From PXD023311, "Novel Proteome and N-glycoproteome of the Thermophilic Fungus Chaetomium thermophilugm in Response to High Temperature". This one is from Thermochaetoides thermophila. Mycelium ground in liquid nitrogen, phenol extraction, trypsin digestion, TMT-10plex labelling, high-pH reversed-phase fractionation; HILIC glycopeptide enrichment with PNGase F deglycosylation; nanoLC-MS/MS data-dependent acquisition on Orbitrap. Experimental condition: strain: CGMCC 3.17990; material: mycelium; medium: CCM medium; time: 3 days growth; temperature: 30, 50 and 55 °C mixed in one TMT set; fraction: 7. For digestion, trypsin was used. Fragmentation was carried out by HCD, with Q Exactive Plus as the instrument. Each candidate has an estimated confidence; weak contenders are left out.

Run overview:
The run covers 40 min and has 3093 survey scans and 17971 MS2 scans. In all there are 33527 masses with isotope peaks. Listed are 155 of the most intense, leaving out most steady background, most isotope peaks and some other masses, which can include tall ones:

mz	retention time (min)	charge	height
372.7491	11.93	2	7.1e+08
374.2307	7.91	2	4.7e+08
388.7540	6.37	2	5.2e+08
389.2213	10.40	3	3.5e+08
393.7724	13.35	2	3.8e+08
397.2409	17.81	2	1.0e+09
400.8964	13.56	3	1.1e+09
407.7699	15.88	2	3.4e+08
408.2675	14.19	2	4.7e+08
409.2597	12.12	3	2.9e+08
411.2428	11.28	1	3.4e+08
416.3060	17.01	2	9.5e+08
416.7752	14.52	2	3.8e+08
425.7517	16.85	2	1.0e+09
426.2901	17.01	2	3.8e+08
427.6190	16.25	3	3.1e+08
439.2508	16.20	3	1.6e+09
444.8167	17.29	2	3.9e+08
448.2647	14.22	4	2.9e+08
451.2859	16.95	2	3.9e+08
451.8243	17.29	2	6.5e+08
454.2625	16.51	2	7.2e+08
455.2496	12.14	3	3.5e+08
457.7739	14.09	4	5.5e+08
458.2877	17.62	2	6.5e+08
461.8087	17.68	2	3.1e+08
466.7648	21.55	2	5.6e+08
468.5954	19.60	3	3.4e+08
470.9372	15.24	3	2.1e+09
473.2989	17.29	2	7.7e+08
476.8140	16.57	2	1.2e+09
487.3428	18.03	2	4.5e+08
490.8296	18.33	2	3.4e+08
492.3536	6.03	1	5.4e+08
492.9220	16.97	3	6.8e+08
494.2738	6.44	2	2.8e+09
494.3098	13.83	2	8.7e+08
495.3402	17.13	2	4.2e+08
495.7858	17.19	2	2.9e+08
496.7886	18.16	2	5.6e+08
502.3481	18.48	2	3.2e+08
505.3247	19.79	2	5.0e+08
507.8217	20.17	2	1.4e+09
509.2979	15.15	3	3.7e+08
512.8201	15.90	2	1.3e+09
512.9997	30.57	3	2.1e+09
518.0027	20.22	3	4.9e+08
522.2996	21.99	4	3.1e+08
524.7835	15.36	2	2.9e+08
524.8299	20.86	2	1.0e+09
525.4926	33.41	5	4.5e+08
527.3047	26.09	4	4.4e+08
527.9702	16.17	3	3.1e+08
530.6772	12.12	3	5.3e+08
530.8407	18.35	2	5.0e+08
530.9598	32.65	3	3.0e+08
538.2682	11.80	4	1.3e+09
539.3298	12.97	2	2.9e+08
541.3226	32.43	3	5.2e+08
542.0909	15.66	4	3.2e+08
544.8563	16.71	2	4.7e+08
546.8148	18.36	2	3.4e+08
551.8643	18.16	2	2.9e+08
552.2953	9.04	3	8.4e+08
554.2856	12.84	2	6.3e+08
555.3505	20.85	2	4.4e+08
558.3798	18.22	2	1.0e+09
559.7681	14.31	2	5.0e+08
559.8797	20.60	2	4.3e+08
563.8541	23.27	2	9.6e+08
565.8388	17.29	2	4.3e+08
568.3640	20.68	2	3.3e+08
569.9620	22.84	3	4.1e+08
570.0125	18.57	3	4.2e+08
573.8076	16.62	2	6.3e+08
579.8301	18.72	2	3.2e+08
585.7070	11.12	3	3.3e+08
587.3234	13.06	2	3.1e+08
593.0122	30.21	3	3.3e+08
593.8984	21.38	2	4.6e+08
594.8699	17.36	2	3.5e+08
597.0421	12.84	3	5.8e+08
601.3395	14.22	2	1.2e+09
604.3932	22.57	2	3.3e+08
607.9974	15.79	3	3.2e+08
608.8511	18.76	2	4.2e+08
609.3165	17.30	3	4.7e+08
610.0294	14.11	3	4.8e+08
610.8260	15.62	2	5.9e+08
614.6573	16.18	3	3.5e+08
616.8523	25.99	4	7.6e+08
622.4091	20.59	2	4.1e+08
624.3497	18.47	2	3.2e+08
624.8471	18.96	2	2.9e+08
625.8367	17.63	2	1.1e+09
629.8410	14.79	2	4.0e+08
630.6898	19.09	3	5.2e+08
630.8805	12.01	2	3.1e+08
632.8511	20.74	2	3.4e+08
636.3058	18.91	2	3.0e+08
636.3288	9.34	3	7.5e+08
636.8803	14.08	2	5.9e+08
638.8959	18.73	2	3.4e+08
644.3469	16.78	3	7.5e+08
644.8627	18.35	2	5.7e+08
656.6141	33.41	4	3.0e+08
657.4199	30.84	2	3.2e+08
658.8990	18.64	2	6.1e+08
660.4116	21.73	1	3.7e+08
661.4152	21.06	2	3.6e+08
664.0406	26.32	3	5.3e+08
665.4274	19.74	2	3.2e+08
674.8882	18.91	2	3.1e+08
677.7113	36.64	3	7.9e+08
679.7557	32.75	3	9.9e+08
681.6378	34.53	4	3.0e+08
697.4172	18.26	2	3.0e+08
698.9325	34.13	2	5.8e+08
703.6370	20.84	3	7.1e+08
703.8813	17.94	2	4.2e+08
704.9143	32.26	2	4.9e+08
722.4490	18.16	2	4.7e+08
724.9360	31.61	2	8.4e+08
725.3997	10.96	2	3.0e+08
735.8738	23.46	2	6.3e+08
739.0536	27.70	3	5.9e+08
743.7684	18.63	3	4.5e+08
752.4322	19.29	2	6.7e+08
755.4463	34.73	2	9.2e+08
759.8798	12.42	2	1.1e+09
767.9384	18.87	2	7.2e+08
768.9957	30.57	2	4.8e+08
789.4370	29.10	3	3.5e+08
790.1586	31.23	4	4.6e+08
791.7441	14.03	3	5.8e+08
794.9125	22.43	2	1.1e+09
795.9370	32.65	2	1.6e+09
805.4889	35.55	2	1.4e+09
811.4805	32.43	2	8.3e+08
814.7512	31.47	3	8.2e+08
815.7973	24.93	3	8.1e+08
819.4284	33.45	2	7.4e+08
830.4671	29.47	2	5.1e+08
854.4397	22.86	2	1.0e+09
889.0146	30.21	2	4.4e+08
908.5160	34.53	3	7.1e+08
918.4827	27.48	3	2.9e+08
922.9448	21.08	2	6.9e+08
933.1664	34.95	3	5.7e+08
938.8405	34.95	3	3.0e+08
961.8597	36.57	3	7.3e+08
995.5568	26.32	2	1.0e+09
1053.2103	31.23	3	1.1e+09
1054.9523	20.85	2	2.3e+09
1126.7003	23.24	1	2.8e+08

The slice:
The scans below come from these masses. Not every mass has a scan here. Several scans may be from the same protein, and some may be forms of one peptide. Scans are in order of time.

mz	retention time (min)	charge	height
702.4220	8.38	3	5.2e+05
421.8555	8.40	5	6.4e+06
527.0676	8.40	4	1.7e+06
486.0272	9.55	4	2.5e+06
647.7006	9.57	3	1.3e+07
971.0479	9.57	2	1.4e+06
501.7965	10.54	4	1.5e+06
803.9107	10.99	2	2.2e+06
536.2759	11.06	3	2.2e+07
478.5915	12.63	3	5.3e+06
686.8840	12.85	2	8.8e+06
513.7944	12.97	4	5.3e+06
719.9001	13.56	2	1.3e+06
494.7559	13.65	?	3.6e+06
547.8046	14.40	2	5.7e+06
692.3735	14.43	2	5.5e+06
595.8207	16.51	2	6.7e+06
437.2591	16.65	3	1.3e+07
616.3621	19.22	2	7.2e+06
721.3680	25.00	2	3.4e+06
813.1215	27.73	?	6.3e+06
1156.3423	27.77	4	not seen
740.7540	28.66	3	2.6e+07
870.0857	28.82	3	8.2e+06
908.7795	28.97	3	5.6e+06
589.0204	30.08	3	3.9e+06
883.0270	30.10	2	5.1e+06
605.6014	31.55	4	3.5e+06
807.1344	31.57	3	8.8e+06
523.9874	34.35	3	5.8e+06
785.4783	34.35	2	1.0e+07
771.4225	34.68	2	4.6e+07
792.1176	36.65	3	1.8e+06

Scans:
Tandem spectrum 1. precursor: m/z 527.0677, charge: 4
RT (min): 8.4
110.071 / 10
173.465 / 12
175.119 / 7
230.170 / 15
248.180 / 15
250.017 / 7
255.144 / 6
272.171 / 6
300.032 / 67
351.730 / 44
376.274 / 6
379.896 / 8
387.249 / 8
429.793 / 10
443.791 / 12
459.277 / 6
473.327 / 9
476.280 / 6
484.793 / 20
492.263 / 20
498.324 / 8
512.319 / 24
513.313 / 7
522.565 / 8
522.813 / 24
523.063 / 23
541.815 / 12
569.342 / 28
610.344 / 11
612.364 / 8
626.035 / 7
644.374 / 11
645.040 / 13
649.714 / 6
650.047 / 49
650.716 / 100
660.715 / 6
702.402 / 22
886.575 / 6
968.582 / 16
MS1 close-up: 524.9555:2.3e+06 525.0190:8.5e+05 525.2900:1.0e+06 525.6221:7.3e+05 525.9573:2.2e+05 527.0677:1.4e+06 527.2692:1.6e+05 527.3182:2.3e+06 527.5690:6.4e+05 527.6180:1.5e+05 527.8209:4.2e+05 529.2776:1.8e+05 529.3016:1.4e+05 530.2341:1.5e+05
Proposed peptide: (+229.16)-K(+229.16)DALHNPQNK(+229.16)PR [0.99]
Fragment assignments: 110.071 H immonium; 175.119 y1; 230.170 whole tag; 255.144 y2-NH3; 272.171 y2; 351.730 b2++; 379.896 b6+++; 387.249 b3++; 443.791 b4++; 476.280 y6-NH3++; 484.793 y6++; 512.319 b5++; 522.565 precursor-H2O++++; 522.813 precursor-NH3++++; 523.063 precursor-NH3++++ isotope; 541.815 y7++; 569.342 b6++; 610.344 y8++; 702.402 y10++; 886.575 b4; 968.582 y6

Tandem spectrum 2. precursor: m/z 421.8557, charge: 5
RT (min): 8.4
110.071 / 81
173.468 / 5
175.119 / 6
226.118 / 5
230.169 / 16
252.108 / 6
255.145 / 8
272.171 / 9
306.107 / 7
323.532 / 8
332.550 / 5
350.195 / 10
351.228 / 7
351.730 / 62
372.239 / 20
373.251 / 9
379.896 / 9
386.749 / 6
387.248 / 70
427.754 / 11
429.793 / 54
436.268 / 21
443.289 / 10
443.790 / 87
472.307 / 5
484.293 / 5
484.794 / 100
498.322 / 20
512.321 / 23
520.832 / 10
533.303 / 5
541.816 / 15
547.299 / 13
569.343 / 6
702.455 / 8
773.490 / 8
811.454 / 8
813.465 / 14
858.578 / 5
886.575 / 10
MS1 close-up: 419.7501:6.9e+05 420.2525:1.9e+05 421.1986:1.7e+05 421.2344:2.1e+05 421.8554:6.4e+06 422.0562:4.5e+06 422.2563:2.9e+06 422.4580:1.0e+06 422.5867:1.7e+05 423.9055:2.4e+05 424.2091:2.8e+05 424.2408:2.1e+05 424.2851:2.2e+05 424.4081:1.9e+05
Same neutral mass as scan 1, in a different charge state and at about the same time. Shared peaks include that scan's b4++, b5++, b6++, b6+++, y1, y2, y6++ and y7++.
Proposed peptide: (+229.16)-K(+229.16)DALHNPQNK(+229.16)PR [0.99]
Fragment assignments: 110.071 H immonium; 175.119 y1; 226.118 int(PQ); 230.169 whole tag; 252.108 int(HN); 255.145 y2-NH3; 272.171 y2; 323.532 y6+++; 351.730 b2++; 372.239 y4++; 379.896 b6+++; 387.248 b3++; 427.754 y5-NH3++; 436.268 y5++; 443.790 b4++; 472.307 int(NK(+229.16)); 484.794 y6++; 512.321 b5++; 533.303 y7-NH3++; 541.816 y7++; 569.343 b6++; 702.455 b2; 773.490 b3; 858.578 a4; 886.575 b4

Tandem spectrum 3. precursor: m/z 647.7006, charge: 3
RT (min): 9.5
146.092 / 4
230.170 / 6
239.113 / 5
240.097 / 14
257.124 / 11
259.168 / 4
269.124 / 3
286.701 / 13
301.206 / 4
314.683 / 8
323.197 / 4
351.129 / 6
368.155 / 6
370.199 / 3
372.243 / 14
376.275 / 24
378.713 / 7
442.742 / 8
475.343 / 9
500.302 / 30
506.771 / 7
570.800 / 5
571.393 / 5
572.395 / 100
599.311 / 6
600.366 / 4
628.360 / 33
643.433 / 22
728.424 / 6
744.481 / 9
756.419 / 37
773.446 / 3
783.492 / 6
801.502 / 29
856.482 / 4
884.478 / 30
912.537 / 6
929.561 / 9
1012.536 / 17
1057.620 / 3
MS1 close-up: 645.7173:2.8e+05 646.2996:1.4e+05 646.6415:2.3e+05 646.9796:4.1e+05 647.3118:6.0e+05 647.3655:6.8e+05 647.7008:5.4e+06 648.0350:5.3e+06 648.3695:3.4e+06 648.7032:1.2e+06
Proposed peptide: (+229.16)-AAQQQQQQGTAPVK(+229.16) [0.99]
Fragment assignments: 230.170 whole tag; 257.124 int(QQ); 286.701 y3++; 301.206 b1; 372.243 b2; 376.275 y1; 475.343 y2; 500.302 b3; 572.395 y3; 600.366 a4; 628.360 b4; 643.433 y4; 728.424 a5; 744.481 y5; 756.419 b5; 783.492 y6-H2O; 801.502 y6; 856.482 a6; 884.478 b6; 912.537 y7-NH3; 929.561 y7; 1012.536 b7; 1057.620 y8

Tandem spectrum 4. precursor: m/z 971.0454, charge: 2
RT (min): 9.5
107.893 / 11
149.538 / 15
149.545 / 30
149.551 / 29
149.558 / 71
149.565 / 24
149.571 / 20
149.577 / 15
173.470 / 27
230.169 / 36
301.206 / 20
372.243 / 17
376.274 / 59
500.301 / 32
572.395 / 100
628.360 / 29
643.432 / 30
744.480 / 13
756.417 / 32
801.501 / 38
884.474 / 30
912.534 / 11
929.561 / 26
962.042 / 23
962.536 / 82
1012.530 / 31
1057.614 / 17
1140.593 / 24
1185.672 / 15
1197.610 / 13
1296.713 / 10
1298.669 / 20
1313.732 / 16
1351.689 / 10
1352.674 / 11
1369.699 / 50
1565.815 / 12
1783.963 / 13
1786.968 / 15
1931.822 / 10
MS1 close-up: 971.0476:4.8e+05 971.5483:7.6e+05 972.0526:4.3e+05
The same neutral mass as scan 3, in a different charge state and at about the same time. Shared peaks include that scan's b7, y1, y3, y4, y5, y6, y7 and y8.
Proposed peptide: (+229.16)-AAQQQQQQGTAPVK(+229.16) [0.99]
Fragment assignments: 230.169 whole tag; 301.206 b1; 372.243 b2; 376.274 y1; 500.301 b3; 572.395 y3; 628.360 b4; 643.432 y4; 744.480 y5; 756.417 b5; 801.501 y6; 884.474 b6; 912.534 y7-NH3; 929.561 y7; 962.042 precursor-H2O++; 962.536 precursor-NH3++; 1012.530 b7; 1057.614 y8; 1140.593 b8; 1185.672 y9; 1197.610 b9; 1296.713 y10-NH3; 1298.669 b10; 1313.732 y10; 1351.689 b11-H2O; 1352.674 b11-NH3; 1369.699 b11; 1565.815 b13

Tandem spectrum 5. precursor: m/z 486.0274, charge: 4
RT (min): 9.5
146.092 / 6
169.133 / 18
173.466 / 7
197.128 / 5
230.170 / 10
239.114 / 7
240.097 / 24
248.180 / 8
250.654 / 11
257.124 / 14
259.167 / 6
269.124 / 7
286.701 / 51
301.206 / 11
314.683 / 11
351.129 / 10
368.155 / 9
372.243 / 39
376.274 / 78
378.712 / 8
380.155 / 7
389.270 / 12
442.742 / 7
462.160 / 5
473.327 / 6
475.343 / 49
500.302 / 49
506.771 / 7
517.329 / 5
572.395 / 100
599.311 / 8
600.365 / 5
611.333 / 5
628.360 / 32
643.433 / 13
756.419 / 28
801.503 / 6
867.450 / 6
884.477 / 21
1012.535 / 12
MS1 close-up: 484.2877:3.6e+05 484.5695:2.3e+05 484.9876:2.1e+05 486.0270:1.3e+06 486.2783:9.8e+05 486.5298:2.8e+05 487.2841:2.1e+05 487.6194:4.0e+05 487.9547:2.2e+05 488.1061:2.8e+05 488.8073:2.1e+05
The same neutral mass as scan 3, in a different charge state and at about the same time. The peaks in common include scan 3's b6, b7, y1, y2, y3, y3++, y4 and y6.
Proposed peptide: (+229.16)-AAQQQQQQGTAPVK(+229.16) [0.99]
Fragment assignments: 169.133 int(PV-CO); 197.128 int(PV); 230.170 whole tag; 257.124 int(QQ); 286.701 y3++; 301.206 b1; 372.243 b2; 376.274 y1; 475.343 y2; 500.302 b3; 572.395 y3; 600.365 a4; 611.333 b4-NH3; 628.360 b4; 643.433 y4; 756.419 b5; 801.503 y6; 867.450 b6-NH3; 884.477 b6; 1012.535 b7

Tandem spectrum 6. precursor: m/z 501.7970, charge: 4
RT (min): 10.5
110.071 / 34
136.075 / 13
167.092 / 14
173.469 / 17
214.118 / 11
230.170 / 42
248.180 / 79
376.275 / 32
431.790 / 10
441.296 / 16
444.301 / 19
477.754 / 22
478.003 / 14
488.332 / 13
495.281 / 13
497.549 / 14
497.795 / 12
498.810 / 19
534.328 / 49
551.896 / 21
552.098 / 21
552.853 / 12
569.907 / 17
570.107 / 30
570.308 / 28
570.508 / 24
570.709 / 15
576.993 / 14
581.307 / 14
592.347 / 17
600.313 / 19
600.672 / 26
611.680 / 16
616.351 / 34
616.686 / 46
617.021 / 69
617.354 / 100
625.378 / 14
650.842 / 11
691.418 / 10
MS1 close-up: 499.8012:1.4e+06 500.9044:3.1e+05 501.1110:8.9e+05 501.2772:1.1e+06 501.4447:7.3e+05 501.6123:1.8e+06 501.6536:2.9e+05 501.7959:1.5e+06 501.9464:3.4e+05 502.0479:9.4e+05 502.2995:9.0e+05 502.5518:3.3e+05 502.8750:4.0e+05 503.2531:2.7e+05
Proposed peptide: (+229.16)-EREQQELEK(+229.16)K(+229.16) [0.90]
Fragment assignments: 230.170 whole tag; 376.275 y1; 431.790 y3++; 488.332 y4++; 497.549 precursor-NH3++++; 552.853 y5++; 616.351 a3

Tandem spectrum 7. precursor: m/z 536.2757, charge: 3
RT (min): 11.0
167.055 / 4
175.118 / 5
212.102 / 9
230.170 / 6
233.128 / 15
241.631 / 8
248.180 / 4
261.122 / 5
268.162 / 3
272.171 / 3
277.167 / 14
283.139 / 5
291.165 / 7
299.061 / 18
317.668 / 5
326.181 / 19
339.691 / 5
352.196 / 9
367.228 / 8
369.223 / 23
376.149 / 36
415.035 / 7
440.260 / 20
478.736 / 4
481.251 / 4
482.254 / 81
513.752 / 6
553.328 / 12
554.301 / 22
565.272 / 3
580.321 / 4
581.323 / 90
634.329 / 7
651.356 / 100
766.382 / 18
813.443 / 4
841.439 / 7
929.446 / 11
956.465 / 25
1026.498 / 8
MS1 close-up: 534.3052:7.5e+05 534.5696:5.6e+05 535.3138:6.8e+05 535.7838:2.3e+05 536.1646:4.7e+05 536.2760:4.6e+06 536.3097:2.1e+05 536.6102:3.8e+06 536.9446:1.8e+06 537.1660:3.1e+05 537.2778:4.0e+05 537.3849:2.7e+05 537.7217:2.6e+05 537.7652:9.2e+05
Proposed peptide: (+229.16)-HDVPYDPNAPPR [0.99]
Fragment assignments: 175.118 y1; 212.102 int(PN); 230.170 whole tag; 233.128 int(PY-CO); 241.631 b2++; 261.122 int(PY); 272.171 y2; 283.139 int(PNA); 291.165 b3++; 317.668 y6-NH3++; 326.181 y6++; 339.691 b4++; 352.196 y3-NH3; 367.228 b1; 369.223 y3; 376.149 int(PYD); 440.260 y4; 478.736 b6++; 482.254 b2; 513.752 y9++; 553.328 a3; 554.301 y5; 581.323 b3; 634.329 y6-NH3; 651.356 y6; 766.382 y7; 813.443 a5; 841.439 b5; 929.446 y8; 956.465 b6; 1026.498 y9

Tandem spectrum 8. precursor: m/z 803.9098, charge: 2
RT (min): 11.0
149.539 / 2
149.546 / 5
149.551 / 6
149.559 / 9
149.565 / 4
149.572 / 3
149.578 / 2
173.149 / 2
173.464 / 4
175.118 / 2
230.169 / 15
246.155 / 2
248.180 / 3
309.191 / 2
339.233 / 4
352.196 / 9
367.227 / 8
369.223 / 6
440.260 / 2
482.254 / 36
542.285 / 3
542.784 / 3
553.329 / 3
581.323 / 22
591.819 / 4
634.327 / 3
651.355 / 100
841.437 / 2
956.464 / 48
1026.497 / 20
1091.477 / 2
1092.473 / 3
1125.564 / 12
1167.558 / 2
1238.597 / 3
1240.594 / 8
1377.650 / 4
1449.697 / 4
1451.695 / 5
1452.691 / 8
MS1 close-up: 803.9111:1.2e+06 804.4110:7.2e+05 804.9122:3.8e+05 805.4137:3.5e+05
The same neutral mass as scan 7, at another charge and at about the same time. The peaks in common include that scan's b3, b5, b6, y1, y3, y4, y6 and y9.
Proposed peptide: (+229.16)-HDVPYDPNAPPR [0.99]
Fragment assignments: 175.118 y1; 230.169 whole tag; 339.233 a1; 352.196 y3-NH3; 367.227 b1; 369.223 y3; 440.260 y4; 482.254 b2; 553.329 a3; 581.323 b3; 634.327 y6-NH3; 651.355 y6; 841.437 b5; 956.464 b6; 1026.497 y9; 1125.564 y10; 1167.558 b8; 1238.597 b9; 1240.594 y11

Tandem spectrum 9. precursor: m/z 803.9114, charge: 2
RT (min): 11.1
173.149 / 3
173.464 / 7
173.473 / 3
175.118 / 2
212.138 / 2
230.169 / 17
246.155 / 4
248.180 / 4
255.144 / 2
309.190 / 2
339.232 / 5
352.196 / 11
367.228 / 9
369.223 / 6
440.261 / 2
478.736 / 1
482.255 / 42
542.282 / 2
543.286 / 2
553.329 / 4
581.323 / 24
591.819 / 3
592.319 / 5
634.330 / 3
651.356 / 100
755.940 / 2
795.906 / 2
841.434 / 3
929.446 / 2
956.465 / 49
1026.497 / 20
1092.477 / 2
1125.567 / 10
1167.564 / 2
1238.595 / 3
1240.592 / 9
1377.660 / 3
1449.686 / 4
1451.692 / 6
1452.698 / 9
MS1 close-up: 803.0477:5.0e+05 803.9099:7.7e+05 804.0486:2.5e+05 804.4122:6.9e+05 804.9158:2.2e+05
Same neutral mass as scan 7, in a different charge state and at about the same time. Recurring here: scan 7's b6, b6++, y1, y3, y4, y6, y8 and y9.
Proposed peptide: (+229.16)-HDVPYDPNAPPR [0.99]
Fragment assignments: 175.118 y1; 230.169 whole tag; 255.144 y2-NH3; 339.232 a1; 352.196 y3-NH3; 367.228 b1; 369.223 y3; 440.261 y4; 478.736 b6++; 482.255 b2; 553.329 a3; 581.323 b3; 634.330 y6-NH3; 651.356 y6; 841.434 b5; 929.446 y8; 956.465 b6; 1026.497 y9; 1125.567 y10; 1167.564 b8; 1238.595 b9; 1240.592 y11

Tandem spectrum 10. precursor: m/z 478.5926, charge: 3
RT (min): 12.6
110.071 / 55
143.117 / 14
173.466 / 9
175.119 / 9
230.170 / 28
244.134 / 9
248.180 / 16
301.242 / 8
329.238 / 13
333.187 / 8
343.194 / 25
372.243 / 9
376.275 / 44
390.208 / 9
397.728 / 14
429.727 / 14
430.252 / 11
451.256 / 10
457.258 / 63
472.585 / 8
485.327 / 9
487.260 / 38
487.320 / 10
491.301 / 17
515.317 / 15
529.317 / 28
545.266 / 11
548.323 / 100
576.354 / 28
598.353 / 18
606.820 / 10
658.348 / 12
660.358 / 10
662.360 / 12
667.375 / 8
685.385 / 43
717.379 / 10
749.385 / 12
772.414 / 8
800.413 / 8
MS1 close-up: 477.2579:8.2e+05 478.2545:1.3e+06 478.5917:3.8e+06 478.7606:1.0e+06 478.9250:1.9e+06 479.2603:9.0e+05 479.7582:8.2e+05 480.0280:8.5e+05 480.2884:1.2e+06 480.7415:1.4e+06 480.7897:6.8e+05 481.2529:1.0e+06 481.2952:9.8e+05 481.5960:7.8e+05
Proposed peptide: (+229.16)-VWM(+15.99)SHGDK(+229.16) [0.99]
Fragment assignments: 110.071 H immonium; 230.170 whole tag; 301.242 a1; 329.238 b1; 343.194 y4++; 376.275 y1; 457.258 precursor-CH4SO+++; 472.585 precursor-H2O+++; 487.320 a2; 491.301 y2; 515.317 b2; 548.323 y3; 598.353 b3-CH4SO; 667.375 y4-H2O; 685.385 y4; 717.379 precursor++; 749.385 b4; 772.414 y5

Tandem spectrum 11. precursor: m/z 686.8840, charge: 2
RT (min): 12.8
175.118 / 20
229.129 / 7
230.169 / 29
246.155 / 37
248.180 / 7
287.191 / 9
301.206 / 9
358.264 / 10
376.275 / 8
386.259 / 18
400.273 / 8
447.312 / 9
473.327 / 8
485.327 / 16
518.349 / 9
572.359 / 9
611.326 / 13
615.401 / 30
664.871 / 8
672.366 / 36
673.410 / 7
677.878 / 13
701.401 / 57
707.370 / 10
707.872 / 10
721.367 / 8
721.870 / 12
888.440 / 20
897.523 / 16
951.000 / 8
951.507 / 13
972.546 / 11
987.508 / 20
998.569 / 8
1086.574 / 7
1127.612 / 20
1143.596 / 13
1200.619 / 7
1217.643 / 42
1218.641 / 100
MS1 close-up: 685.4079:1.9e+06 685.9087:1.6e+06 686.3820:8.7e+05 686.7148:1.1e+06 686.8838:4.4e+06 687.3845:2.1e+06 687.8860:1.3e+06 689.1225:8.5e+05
Proposed peptide: (+229.16)-GVVSEPVTEAR [0.99]
Fragment assignments: 175.118 y1; 229.129 y2-NH3; 230.169 whole tag; 246.155 y2; 287.191 b1; 358.264 a2; 386.259 b2; 485.327 b3; 572.359 b4; 672.366 y6; 673.410 a5; 677.878 precursor-H2O++; 701.401 b5; 888.440 y8; 897.523 b7; 987.508 y9; 998.569 b8; 1086.574 y10; 1127.612 b9

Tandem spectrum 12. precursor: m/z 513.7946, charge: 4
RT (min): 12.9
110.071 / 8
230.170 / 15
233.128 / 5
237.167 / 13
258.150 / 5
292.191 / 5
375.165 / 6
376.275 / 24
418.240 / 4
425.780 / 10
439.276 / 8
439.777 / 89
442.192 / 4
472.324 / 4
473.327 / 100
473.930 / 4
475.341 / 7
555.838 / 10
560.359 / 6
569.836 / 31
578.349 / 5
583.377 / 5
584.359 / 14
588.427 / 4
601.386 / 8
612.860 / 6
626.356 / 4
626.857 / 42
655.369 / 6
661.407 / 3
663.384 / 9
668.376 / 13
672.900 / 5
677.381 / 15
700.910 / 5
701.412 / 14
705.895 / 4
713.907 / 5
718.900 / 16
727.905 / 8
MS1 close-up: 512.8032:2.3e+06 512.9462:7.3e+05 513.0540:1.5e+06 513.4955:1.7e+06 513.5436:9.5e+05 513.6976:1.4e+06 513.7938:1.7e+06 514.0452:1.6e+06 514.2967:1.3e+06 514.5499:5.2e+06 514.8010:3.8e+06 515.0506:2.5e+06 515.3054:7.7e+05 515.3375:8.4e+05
Proposed peptide: (+229.16)-ITELDK(+229.16)ANGHPAATR [0.55]; or something unlisted [0.45]
Fragment assignments: 110.071 H immonium; 230.170 whole tag; 258.150 y5++; 418.240 y4; 626.356 y10++; 663.384 b8-H2O++; 700.910 b9++

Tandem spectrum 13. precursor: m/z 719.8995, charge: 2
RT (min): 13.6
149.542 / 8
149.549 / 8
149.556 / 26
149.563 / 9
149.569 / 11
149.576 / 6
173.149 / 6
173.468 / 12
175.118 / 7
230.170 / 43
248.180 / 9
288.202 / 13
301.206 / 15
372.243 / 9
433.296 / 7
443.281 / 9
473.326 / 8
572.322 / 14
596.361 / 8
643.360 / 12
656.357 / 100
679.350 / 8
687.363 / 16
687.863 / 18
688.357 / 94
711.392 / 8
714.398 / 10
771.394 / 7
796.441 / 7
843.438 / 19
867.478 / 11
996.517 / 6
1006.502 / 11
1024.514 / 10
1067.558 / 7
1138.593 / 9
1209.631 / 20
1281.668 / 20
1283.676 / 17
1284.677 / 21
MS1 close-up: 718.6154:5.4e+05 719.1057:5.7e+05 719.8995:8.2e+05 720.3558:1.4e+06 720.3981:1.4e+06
Proposed peptide: no reliable match

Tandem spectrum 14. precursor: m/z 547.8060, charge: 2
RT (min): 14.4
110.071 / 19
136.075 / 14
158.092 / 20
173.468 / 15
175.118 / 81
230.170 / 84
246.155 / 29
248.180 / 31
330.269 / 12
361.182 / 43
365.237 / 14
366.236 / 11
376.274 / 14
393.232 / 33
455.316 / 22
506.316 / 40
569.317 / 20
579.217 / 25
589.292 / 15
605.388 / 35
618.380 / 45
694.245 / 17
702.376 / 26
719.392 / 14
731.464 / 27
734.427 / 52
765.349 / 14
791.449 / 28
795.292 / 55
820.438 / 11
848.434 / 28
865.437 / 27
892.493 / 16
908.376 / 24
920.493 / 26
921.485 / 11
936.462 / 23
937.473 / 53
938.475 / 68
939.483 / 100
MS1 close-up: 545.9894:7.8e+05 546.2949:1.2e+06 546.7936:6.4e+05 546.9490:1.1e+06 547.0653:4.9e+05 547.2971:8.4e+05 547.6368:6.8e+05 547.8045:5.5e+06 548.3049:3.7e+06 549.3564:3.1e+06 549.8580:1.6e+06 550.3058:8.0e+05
Proposed peptide: (+229.16)-YIVEGER [0.99]
Fragment assignments: 136.075 Y immonium; 158.092 y1-NH3; 175.118 y1; 230.170 whole tag; 361.182 y3; 365.237 a1; 393.232 b1; 506.316 b2; 589.292 y5; 605.388 b3; 702.376 y6; 734.427 b4; 791.449 b5; 892.493 a6; 920.493 b6

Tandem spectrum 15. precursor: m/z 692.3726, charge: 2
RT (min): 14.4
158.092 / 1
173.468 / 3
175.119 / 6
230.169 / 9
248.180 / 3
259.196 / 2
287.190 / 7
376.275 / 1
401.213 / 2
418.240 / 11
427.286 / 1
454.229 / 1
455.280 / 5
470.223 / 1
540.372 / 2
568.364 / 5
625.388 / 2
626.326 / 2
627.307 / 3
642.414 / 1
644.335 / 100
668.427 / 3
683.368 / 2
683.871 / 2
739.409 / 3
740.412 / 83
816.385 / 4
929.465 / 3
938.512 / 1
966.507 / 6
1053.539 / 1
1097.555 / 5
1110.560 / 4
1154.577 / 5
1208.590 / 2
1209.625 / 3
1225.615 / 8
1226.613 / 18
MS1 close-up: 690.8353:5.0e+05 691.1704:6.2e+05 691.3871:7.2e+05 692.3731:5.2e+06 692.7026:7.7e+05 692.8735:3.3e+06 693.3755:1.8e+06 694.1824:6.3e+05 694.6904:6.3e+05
Proposed peptide: (+229.16)-GPALGDPESGVR [0.99]
Fragment assignments: 158.092 y1-NH3; 175.119 y1; 230.169 whole tag; 259.196 a1; 287.190 b1; 401.213 y4-NH3; 418.240 y4; 427.286 a3; 454.229 int(PALGD); 455.280 b3; 470.223 int(PESGV); 540.372 a4; 568.364 b4; 625.388 b5; 626.326 y6-H2O; 627.307 y6-NH3; 644.335 y6; 683.368 precursor-H2O++; 683.871 precursor-H2O++ isotope; 740.412 b6; 816.385 y8; 929.465 y9; 938.512 a8; 966.507 b8; 1053.539 b9; 1097.555 y11; 1110.560 b10; 1209.625 b11

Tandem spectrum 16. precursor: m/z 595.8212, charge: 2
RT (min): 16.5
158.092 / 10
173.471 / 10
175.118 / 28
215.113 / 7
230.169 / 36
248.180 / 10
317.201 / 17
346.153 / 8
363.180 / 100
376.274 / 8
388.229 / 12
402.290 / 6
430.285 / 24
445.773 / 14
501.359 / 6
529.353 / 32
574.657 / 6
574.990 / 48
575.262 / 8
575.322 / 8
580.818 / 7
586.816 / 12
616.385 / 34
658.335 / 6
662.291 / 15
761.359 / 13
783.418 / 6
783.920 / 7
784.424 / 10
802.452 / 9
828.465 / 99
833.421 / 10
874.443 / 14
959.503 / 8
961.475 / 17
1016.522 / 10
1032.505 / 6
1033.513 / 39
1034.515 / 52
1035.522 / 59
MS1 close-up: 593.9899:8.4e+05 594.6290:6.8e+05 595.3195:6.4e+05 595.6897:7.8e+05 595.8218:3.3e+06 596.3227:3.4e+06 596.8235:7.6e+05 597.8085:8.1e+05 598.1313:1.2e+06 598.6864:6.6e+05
Proposed peptide: (+229.16)-SLVSPDMGR [0.99]
Fragment assignments: 158.092 y1-NH3; 175.118 y1; 215.113 y2-NH3; 230.169 whole tag; 317.201 b1; 346.153 y3-NH3; 363.180 y3; 402.290 a2; 430.285 b2; 501.359 a3; 529.353 b3; 575.262 y5; 586.816 precursor-H2O++; 616.385 b4; 662.291 y6; 761.359 y7; 828.465 b6; 874.443 y8; 959.503 b7; 1016.522 b8

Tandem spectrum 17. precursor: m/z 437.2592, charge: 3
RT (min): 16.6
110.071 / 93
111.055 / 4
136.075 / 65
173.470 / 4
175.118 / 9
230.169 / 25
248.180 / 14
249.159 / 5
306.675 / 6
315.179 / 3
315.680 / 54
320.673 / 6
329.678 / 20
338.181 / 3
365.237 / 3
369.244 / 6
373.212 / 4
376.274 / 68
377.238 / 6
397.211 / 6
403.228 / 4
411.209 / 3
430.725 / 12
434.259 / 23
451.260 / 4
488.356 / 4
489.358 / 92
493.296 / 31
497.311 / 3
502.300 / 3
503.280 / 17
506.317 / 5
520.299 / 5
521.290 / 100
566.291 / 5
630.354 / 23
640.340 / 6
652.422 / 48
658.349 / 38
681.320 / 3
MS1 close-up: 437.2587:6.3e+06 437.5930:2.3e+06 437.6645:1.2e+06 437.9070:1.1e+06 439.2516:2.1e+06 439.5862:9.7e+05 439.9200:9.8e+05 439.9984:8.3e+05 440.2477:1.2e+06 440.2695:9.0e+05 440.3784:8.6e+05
Proposed peptide: (+229.16)-FGSHYLK(+229.16) [0.99]
Fragment assignments: 110.071 H immonium; 136.075 Y immonium; 230.169 whole tag; 320.673 b4-H2O++; 329.678 b4++; 376.274 y1; 377.238 b1; 411.209 b5++; 434.259 b2; 489.358 y2; 493.296 a3; 503.280 b3-H2O; 521.290 b3; 630.354 a4; 640.340 b4-H2O; 652.422 y3; 658.349 b4

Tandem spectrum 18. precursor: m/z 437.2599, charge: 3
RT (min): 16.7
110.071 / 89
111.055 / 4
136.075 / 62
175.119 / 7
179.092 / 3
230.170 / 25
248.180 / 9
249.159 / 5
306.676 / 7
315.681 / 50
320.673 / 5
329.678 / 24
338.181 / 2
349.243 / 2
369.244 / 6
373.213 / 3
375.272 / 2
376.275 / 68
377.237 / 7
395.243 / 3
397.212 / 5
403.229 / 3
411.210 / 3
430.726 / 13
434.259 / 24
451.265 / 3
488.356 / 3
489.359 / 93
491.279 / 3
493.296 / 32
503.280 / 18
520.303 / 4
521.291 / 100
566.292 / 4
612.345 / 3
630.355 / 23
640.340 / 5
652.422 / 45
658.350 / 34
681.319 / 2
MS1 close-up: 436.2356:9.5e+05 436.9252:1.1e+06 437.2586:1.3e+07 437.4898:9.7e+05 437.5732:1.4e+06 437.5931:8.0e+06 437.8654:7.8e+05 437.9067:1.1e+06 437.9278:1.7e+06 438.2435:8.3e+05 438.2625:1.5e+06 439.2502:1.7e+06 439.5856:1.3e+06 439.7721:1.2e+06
The same precursor as scan 17 and at about the same time. Recurring here: scan 17's b2, b3, b4, b4++, b5++, y1, y2 and y3.
Proposed peptide: (+229.16)-FGSHYLK(+229.16) [0.99]
Fragment assignments: 110.071 H immonium; 136.075 Y immonium; 230.170 whole tag; 320.673 b4-H2O++; 329.678 b4++; 349.243 a1; 376.275 y1; 377.237 b1; 395.243 y4++; 411.210 b5++; 434.259 b2; 489.359 y2; 493.296 a3; 503.280 b3-H2O; 521.291 b3; 630.355 a4; 640.340 b4-H2O; 652.422 y3; 658.350 b4

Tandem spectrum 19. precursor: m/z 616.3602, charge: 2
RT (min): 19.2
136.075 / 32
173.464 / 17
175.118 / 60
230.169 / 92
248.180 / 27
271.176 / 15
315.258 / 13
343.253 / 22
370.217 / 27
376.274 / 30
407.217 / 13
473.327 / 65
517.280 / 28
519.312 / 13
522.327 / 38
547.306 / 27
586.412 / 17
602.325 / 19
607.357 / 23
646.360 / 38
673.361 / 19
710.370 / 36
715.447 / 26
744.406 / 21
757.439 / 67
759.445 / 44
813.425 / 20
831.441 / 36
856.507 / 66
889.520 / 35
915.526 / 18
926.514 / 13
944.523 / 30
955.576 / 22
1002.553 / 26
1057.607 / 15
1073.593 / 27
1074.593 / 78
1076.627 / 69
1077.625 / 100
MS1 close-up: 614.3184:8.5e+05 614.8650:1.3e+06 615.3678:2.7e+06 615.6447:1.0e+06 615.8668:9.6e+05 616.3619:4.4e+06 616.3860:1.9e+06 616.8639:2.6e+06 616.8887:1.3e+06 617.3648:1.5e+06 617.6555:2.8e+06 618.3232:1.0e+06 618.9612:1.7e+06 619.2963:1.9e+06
Proposed peptide: (+229.16)-SAEVQSLIR [0.99]
Fragment assignments: 175.118 y1; 230.169 whole tag; 271.176 y2-NH3; 517.280 b3; 607.357 precursor-H2O++; 715.447 y6; 744.406 b5; 813.425 b6-H2O; 831.441 b6; 915.526 y8; 926.514 b7-H2O; 944.523 b7; 1057.607 b8

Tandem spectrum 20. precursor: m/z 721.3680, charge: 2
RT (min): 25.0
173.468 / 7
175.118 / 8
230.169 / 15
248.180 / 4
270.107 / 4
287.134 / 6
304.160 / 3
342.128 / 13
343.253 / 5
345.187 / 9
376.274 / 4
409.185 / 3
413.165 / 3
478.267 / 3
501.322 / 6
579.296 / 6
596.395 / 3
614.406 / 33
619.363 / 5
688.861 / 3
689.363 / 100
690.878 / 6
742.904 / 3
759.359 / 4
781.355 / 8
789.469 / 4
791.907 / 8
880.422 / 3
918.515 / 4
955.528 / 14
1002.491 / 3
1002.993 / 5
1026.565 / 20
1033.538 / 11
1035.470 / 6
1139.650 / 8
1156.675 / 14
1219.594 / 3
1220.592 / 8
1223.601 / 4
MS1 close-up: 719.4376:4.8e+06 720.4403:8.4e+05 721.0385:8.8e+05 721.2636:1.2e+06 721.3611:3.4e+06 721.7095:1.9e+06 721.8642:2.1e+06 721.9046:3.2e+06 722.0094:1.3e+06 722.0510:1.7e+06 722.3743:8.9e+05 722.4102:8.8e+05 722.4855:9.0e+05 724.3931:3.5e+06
Proposed peptide: (+229.16)-LFEGIEDSM(+15.99)R [0.90]
Fragment assignments: 175.118 y1; 230.169 whole tag; 343.253 b1; 345.187 y3-CH4SO; 409.185 y3; 619.363 b3; 689.363 precursor-CH4SO++; 759.359 y7-CH4SO; 789.469 b5; 918.515 b6; 1033.538 b7; 1035.470 y9-CH4SO

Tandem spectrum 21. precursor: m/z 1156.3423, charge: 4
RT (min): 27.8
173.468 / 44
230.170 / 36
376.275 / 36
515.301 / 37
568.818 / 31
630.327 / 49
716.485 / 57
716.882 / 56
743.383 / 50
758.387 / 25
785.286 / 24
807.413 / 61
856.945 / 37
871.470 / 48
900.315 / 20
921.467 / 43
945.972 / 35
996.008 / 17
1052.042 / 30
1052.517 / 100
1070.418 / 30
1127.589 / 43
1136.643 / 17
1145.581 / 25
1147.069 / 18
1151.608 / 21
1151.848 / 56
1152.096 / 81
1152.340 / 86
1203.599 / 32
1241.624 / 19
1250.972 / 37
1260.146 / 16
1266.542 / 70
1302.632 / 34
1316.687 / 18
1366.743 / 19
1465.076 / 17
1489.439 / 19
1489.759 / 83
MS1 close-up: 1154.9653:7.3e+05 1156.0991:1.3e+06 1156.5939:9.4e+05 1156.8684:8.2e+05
Proposed peptide: (+229.16)-GLDDQLPASDEESK(+229.16)GEYLILVGGQTDSNRDEDAGVLK(+229.16) picked at isotope +1 [0.85]; or something unlisted [0.15]
Fragment assignments: 230.170 whole tag; 376.275 y1; 515.301 b3; 630.327 b4; 716.485 y5; 716.882 y11++; 758.387 b5; 871.470 b6; 945.972 y16++; 1052.042 y18++; 1127.589 y27+++; 1147.069 b17++; 1151.848 precursor-NH3++++; 1152.096 precursor-NH3++++ isotope; 1152.340 precursor-NH3++++ 2nd isotope; 1203.599 b18++; 1241.624 b10; 1250.972 y31+++; 1260.146 b19++; 1302.632 b32+++; 1316.687 b20++

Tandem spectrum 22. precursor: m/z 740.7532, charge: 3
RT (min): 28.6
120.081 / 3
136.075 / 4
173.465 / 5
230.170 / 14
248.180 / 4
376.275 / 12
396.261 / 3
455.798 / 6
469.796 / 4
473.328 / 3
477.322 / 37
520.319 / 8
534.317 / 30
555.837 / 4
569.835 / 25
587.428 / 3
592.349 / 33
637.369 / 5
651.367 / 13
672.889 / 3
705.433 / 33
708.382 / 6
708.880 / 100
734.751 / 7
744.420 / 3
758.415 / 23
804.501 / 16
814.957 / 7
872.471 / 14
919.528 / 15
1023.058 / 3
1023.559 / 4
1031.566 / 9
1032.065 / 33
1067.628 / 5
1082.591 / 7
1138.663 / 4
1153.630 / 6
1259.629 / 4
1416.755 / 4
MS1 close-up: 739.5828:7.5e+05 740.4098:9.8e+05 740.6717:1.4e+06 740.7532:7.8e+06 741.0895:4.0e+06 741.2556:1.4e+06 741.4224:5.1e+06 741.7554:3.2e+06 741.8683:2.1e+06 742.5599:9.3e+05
Proposed peptide: (+229.16)-K(+229.16)FGFEAYDVLDTK(+229.16) [0.99]
Fragment assignments: 120.081 F immonium; 136.075 Y immonium; 230.170 whole tag; 376.275 y1; 396.261 b3++; 469.796 b4++; 477.322 y2; 534.317 b5++; 569.835 b6++; 587.428 b1; 592.349 y3; 651.367 b7++; 705.433 y4; 708.880 b8++; 734.751 precursor-H2O+++; 758.415 b9++; 804.501 y5; 814.957 b10++; 872.471 b11++; 919.528 y6; 1067.628 b5; 1082.591 y7; 1138.663 b6; 1153.630 y8; 1416.755 b8

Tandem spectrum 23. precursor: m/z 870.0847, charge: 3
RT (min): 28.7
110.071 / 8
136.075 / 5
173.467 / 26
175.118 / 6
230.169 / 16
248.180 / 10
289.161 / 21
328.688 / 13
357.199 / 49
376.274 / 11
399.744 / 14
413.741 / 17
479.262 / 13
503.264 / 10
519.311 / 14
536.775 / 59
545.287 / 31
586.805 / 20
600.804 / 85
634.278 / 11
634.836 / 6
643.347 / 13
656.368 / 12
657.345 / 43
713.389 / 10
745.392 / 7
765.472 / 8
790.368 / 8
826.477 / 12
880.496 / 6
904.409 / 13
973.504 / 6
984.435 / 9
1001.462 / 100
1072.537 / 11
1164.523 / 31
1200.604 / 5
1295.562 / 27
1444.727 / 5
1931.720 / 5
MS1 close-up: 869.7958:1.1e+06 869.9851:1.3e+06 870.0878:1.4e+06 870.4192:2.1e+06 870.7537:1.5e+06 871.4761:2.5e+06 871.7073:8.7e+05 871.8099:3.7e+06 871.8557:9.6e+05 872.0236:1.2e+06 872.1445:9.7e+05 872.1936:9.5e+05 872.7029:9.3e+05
Proposed peptide: (+229.16)-AFAHGIMDQLMYPNGVTEDNR [0.99]
Fragment assignments: 110.071 H immonium; 136.075 Y immonium; 175.118 y1; 230.169 whole tag; 289.161 y2; 328.688 b4++; 357.199 b5++; 413.741 b6++; 479.262 b7++; 519.311 b3; 536.775 b8++; 600.804 b9++; 634.278 y5; 656.368 b4; 657.345 b10++; 713.389 b5; 790.368 y7; 826.477 b6; 904.409 y8; 984.435 y9-NH3; 1001.462 y9; 1072.537 b8; 1164.523 y10; 1200.604 b9; 1295.562 y11; 1444.727 b11

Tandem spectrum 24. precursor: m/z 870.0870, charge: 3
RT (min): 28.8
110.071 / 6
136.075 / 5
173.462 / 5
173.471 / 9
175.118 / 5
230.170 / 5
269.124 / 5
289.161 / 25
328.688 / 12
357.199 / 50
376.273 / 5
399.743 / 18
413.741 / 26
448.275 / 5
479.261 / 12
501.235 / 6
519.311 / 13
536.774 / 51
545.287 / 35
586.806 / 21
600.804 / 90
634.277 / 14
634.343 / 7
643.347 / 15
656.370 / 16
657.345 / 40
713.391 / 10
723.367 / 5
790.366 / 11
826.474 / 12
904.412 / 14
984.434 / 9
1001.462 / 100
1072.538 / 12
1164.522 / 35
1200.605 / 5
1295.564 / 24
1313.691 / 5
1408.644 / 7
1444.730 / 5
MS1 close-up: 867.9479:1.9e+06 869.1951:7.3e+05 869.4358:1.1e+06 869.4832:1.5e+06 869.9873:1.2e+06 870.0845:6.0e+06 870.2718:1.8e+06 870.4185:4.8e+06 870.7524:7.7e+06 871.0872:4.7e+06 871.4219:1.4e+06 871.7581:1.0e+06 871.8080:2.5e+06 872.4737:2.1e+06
The same precursor as scan 23 and at about the same time. Shared peaks include scan 23's y1, y2, y5, y7, y8, y9, y10 and y11.
Proposed peptide: (+229.16)-AFAHGIMDQLMYPNGVTEDNR [0.99]
Fragment assignments: 110.071 H immonium; 136.075 Y immonium; 175.118 y1; 230.170 whole tag; 269.124 int(PNG); 289.161 y2; 328.688 b4++; 357.199 b5++; 413.741 b6++; 448.275 b2; 479.261 b7++; 501.235 y9++; 519.311 b3; 536.774 b8++; 600.804 b9++; 634.277 y5; 656.370 b4; 657.345 b10++; 713.391 b5; 790.366 y7; 826.474 b6; 904.412 y8; 984.434 y9-NH3; 1001.462 y9; 1072.538 b8; 1164.522 y10; 1200.605 b9; 1295.564 y11; 1313.691 b10; 1408.644 y12; 1444.730 b11

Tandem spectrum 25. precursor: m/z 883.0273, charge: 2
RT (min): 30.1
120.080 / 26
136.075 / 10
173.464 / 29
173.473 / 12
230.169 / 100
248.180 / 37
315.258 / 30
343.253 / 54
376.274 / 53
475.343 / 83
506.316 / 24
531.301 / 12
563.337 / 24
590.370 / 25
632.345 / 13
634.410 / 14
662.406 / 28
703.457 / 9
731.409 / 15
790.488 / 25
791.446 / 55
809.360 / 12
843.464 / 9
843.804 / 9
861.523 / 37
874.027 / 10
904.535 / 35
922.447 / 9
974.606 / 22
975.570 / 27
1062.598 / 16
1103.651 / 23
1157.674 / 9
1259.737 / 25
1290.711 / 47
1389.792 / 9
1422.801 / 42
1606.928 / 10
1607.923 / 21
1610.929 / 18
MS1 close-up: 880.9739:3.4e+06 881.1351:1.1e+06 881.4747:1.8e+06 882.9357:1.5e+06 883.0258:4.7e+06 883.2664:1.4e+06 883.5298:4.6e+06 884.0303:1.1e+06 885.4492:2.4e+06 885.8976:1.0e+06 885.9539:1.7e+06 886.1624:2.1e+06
Proposed peptide: (+229.16)-IYGVEIASIDVK(+229.16) [0.99]
Fragment assignments: 136.075 Y immonium; 230.169 whole tag; 315.258 a1; 343.253 b1; 376.274 y1; 475.343 y2; 506.316 b2; 563.337 b3; 590.370 y3; 634.410 a4; 662.406 b4; 703.457 y4; 790.488 y5; 791.446 b5; 861.523 y6; 874.027 precursor-H2O++; 904.535 b6; 974.606 y7; 975.570 b7; 1062.598 b8; 1103.651 y8; 1157.674 b9-H2O; 1259.737 y10; 1290.711 b10; 1389.792 b11; 1422.801 y11

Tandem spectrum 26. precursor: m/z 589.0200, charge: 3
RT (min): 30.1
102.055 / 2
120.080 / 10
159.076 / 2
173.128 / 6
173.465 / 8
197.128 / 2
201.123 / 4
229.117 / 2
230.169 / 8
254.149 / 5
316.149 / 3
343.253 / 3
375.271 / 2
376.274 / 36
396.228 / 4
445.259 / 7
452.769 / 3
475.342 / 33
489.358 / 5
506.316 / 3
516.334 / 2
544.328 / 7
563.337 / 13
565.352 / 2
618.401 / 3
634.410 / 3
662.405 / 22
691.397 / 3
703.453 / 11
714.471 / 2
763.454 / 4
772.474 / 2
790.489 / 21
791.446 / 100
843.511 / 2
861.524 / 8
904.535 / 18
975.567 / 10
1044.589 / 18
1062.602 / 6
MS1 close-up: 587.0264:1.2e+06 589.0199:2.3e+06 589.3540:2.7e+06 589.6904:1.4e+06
The same neutral mass as scan 25, in a different charge state and at about the same time. Shared peaks include that scan's b6, b7, b8, y1, y2, y4, y5 and y6.
Proposed peptide: (+229.16)-IYGVEIASIDVK(+229.16) [0.99]
Fragment assignments: 102.055 E immonium; 159.076 int(AS); 173.128 int(SI-CO); 201.123 int(SI); 229.117 int(VE); 230.169 whole tag; 316.149 int(SID); 343.253 b1; 376.274 y1; 475.342 y2; 506.316 b2; 563.337 b3; 634.410 a4; 662.405 b4; 703.453 y4; 763.454 a5; 772.474 y5-H2O; 790.489 y5; 791.446 b5; 843.511 y6-H2O; 861.524 y6; 904.535 b6; 975.567 b7; 1044.589 b8-H2O; 1062.602 b8

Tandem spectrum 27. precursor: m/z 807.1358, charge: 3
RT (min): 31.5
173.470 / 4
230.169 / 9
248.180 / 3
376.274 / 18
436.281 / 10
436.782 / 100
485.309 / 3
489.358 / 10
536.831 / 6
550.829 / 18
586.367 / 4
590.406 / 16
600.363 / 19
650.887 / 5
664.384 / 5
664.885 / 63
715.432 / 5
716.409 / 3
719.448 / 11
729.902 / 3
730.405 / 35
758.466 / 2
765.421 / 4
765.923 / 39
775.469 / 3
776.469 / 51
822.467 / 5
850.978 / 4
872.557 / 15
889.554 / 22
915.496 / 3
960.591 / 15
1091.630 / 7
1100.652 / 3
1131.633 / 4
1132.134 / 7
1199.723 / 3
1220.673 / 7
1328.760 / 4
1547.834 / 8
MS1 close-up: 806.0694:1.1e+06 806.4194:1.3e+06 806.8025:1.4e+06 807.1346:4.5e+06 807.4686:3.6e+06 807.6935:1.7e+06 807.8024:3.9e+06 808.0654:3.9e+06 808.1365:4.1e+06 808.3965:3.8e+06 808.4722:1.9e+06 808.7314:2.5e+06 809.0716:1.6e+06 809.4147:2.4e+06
Proposed peptide: (+229.16)-AK(+229.16)VDPMVEMALGETLK(+229.16) [0.99]
Fragment assignments: 230.169 whole tag; 376.274 y1; 436.782 b4++; 485.309 b5++; 489.358 y2; 550.829 b6++; 590.406 y3; 600.363 b7++; 664.885 b8++; 719.448 y4; 730.405 b9++; 758.466 y5-H2O; 765.421 y12-H2O++; 765.923 b10++; 776.469 y5; 822.467 b11++; 850.978 b12++; 872.557 b4; 889.554 y6; 915.496 b13++; 960.591 y7; 1091.630 y8; 1100.652 b6; 1199.723 b7; 1220.673 y9; 1328.760 b8; 1547.834 y12

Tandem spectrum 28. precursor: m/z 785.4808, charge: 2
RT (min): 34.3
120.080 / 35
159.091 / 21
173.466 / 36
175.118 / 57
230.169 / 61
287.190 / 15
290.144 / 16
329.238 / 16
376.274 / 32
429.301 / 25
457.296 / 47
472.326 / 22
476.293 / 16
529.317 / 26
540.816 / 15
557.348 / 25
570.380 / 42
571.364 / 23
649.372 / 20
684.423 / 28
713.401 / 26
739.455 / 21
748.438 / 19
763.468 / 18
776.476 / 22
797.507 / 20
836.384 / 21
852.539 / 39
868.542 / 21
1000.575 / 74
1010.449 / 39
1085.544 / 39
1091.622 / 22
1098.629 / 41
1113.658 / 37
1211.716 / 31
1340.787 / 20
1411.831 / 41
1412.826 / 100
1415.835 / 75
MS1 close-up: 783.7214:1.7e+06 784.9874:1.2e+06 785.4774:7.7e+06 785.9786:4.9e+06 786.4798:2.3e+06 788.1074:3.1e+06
Proposed peptide: (+229.16)-GGLIGGIATELLAR [0.99]
Fragment assignments: 175.118 y1; 230.169 whole tag; 287.190 b1; 429.301 a3; 457.296 b3; 472.326 y4; 570.380 b4; 684.423 b6; 776.476 precursor-H2O++; 797.507 b7; 868.542 b8; 1000.575 y10; 1098.629 b10; 1113.658 y11; 1211.716 b11

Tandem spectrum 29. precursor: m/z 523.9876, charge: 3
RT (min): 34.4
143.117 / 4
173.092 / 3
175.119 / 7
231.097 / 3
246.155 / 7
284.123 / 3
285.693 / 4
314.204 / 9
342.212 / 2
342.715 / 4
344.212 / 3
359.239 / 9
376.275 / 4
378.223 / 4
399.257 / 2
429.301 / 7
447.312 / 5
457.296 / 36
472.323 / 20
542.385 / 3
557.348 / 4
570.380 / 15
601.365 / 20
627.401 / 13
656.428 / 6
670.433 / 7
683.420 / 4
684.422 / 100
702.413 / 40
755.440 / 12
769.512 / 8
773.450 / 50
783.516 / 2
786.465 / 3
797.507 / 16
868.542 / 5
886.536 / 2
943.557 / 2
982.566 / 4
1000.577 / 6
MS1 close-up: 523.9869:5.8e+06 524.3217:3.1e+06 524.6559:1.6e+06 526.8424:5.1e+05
Same neutral mass as scan 28, at another charge and at about the same time. Recurring here: that scan's b3, b4, b6, b7, b8, y1, y4 and y10.
Proposed peptide: (+229.16)-GGLIGGIATELLAR [0.99]
Fragment assignments: 173.092 int(AT); 175.119 y1; 231.097 int(TE); 246.155 y2; 342.212 y3-NH3; 344.212 b2; 359.239 y3; 378.223 y7-H2O++; 429.301 a3; 457.296 b3; 472.323 y4; 542.385 a4; 570.380 b4; 601.365 y5; 627.401 b5; 656.428 a6; 684.422 b6; 702.413 y6; 755.440 y7-H2O; 769.512 a7; 773.450 y7; 797.507 b7; 868.542 b8; 886.536 y8; 943.557 y9; 982.566 y10-H2O; 1000.577 y10

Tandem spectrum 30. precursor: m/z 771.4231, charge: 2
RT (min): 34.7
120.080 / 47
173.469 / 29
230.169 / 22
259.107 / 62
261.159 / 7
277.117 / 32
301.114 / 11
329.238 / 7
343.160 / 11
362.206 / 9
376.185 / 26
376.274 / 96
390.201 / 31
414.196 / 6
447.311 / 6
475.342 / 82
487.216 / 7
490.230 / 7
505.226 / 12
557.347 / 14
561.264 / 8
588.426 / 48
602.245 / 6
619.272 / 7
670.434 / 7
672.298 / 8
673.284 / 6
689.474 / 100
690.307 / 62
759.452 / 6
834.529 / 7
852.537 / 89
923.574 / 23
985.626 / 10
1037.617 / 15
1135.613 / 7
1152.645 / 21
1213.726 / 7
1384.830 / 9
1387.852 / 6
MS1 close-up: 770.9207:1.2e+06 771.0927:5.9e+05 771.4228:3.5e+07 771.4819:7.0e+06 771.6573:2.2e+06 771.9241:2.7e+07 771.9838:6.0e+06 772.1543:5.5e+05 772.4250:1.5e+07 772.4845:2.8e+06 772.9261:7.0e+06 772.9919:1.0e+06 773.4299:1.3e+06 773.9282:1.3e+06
Proposed peptide: (+42.01)-SFLDNAYTLVK(+229.16) [0.99]
Fragment assignments: 120.080 F immonium; 230.169 whole tag; 259.107 b2-H2O; 261.159 int(FL); 277.117 b2; 301.114 int(DNA); 343.160 int(LDN); 362.206 a3; 376.185 int(FLD); 376.274 y1; 390.201 b3; 414.196 int(LDNA); 475.342 y2; 487.216 b4-H2O; 490.230 int(FLDN); 505.226 b4; 588.426 y3; 602.245 b5-NH3; 619.272 b5; 672.298 b6-H2O; 673.284 b6-NH3; 689.474 y4; 690.307 b6; 834.529 y5-H2O; 852.537 y5; 923.574 y6; 1037.617 y7; 1135.613 y8-NH3; 1152.645 y8

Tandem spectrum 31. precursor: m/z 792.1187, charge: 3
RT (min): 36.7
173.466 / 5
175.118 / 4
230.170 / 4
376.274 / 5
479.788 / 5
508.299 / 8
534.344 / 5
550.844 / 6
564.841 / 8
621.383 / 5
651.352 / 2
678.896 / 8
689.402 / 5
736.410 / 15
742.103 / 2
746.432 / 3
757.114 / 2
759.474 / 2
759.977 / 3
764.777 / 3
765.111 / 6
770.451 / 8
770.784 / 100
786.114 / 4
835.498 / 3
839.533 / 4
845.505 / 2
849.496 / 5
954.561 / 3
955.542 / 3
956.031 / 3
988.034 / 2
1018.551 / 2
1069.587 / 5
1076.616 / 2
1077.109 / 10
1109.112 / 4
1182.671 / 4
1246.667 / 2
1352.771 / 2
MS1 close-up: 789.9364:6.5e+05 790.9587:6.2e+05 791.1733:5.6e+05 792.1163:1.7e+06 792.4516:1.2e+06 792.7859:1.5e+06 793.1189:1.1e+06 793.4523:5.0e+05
Proposed peptide: (+229.16)-QK(+229.16)NEGILDDLIM(+15.99)EILR [0.99]
Fragment assignments: 175.118 y1; 230.170 whole tag; 479.788 b4++; 508.299 b5++; 564.841 b6++; 621.383 b7++; 678.896 b8++; 736.410 b9++; 770.784 precursor-CH4SO+++; 786.114 precursor-H2O+++; 839.533 y7-CH4SO; 849.496 b11++; 954.561 y8-CH4SO; 1018.551 y8; 1069.587 y9-CH4SO; 1182.671 y10-CH4SO; 1246.667 y10; 1352.771 y12-CH4SO

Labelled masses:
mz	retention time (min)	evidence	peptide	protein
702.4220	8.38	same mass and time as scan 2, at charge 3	(+229.16)-K(+229.16)DALHNPQNK(+229.16)PR	Coatomer subunit beta (G0S6G7)
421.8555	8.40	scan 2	(+229.16)-K(+229.16)DALHNPQNK(+229.16)PR	Coatomer subunit beta (G0S6G7)
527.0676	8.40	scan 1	(+229.16)-K(+229.16)DALHNPQNK(+229.16)PR	Coatomer subunit beta (G0S6G7)
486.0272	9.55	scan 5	(+229.16)-AAQQQQQQGTAPVK(+229.16)	ATP synthase F(0) complex subunit e, mitochondrial (G0SCF0)
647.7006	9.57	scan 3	(+229.16)-AAQQQQQQGTAPVK(+229.16)	ATP synthase F(0) complex subunit e, mitochondrial (G0SCF0)
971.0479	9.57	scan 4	(+229.16)-AAQQQQQQGTAPVK(+229.16)	ATP synthase F(0) complex subunit e, mitochondrial (G0SCF0)
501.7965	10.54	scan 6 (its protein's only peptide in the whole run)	(+229.16)-EREQQELEK(+229.16)K(+229.16)	Eukaryotic translation initiation factor 3 subunit M (G0SBP8) (rests on one peptide)
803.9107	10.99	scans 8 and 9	(+229.16)-HDVPYDPNAPPR	Dolichyl-phosphate-mannose--protein mannosyltransferase (G0S039)
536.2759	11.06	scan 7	(+229.16)-HDVPYDPNAPPR	Dolichyl-phosphate-mannose--protein mannosyltransferase (G0S039)
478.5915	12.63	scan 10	(+229.16)-VWM(+15.99)SHGDK(+229.16)	GMP synthase [glutamine-hydrolyzing] (G0S7K1)
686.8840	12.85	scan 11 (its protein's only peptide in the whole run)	(+229.16)-GVVSEPVTEAR	Uncharacterized protein (G0S2V6) (rests on one peptide)
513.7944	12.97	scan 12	(+229.16)-ITELDK(+229.16)ANGHPAATR (uncertain)	SGNH hydrolase-type esterase domain-containing protein (G0S548), if the peptide is right
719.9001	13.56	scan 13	not assigned	-
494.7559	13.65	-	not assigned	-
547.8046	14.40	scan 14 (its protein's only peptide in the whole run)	(+229.16)-YIVEGER	Mannosyl-oligosaccharide glucosidase (G0RY98) (rests on one peptide)
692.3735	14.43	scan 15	(+229.16)-GPALGDPESGVR	SGNH hydrolase-type esterase domain-containing protein (G0S548)
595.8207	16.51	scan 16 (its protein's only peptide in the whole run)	(+229.16)-SLVSPDMGR	Putative 40S ribosomal protein (G0S2Y0) (rests on one peptide)
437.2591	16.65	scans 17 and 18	(+229.16)-FGSHYLK(+229.16)	Dolichyl-phosphate-mannose--protein mannosyltransferase (G0S039)
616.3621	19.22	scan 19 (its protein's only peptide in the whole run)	(+229.16)-SAEVQSLIR	Uncharacterized protein (G0SHJ9) (rests on one peptide)
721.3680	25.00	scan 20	(+229.16)-LFEGIEDSM(+15.99)R	GMP synthase [glutamine-hydrolyzing] (G0S7K1)
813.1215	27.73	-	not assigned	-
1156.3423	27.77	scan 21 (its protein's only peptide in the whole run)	(+229.16)-GLDDQLPASDEESK(+229.16)GEYLILVGGQTDSNRDEDAGVLK(+229.16) picked at isotope +1	Uncharacterized protein (G0S2V6) (rests on one peptide)
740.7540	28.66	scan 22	(+229.16)-K(+229.16)FGFEAYDVLDTK(+229.16)	N-acetyltransferase-like protein (G0SC02)
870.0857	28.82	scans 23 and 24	(+229.16)-AFAHGIMDQLMYPNGVTEDNR	N-acetyltransferase-like protein (G0SC02)
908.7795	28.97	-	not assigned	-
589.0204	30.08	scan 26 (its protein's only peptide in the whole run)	(+229.16)-IYGVEIASIDVK(+229.16)	Ubiquitin thioesterase OTU (G0SB53) (rests on one peptide)
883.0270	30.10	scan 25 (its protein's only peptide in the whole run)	(+229.16)-IYGVEIASIDVK(+229.16)	Ubiquitin thioesterase OTU (G0SB53) (rests on one peptide)
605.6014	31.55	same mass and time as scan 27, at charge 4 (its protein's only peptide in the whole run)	(+229.16)-AK(+229.16)VDPMVEMALGETLK(+229.16)	Guanine nucleotide exchange factor synembryn-like protein (G0SCZ0) (rests on one peptide)
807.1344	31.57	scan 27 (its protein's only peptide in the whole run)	(+229.16)-AK(+229.16)VDPMVEMALGETLK(+229.16)	Guanine nucleotide exchange factor synembryn-like protein (G0SCZ0) (rests on one peptide)
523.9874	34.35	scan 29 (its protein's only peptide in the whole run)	(+229.16)-GGLIGGIATELLAR	Folic acid synthesis protein FOL1 (G0S8M7) (rests on one peptide)
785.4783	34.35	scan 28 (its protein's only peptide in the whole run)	(+229.16)-GGLIGGIATELLAR	Folic acid synthesis protein FOL1 (G0S8M7) (rests on one peptide)
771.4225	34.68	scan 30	(+42.01)-SFLDNAYTLVK(+229.16)	Coatomer subunit beta (G0S6G7)
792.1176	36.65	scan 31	(+229.16)-QK(+229.16)NEGILDDLIM(+15.99)EILR	Coatomer subunit beta (G0S6G7)

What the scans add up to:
- Scans 1, 2, 30 and 31: 3 peptides of Coatomer subunit beta (CTHT_0034860, G0S6G7, Chaetomium thermophilum). These scans cover residues 2-12, 232-243 and 309-324 of its 959 residues.
- Scans 7, 8, 9, 17 and 18: 2 peptides of Dolichyl-phosphate-mannose--protein mannosyltransferase (CTHT_0008630, G0S039, Chaetomium thermophilum). These scans cover residues 95-101 and 390-401 of its 740 residues.
- Scans 10 and 20: 2 peptides of GMP synthase [glutamine-hydrolyzing] (CTHT_0036600, G0S7K1, Chaetomium thermophilum). These scans cover residues 126-143 of its 538 residues.
- Scans 11 and 21: 2 peptides of Uncharacterized protein (CTHT_0018630, G0S2V6, Chaetomium thermophilum). These scans cover residues 198-208 and 275-311 of its 529 residues.
- Scans 22, 23 and 24: 2 peptides of N-acetyltransferase-like protein (CTHT_0055410, G0SC02, Chaetomium thermophilum). These scans cover residues 27-47 and 196-208 of its 253 residues.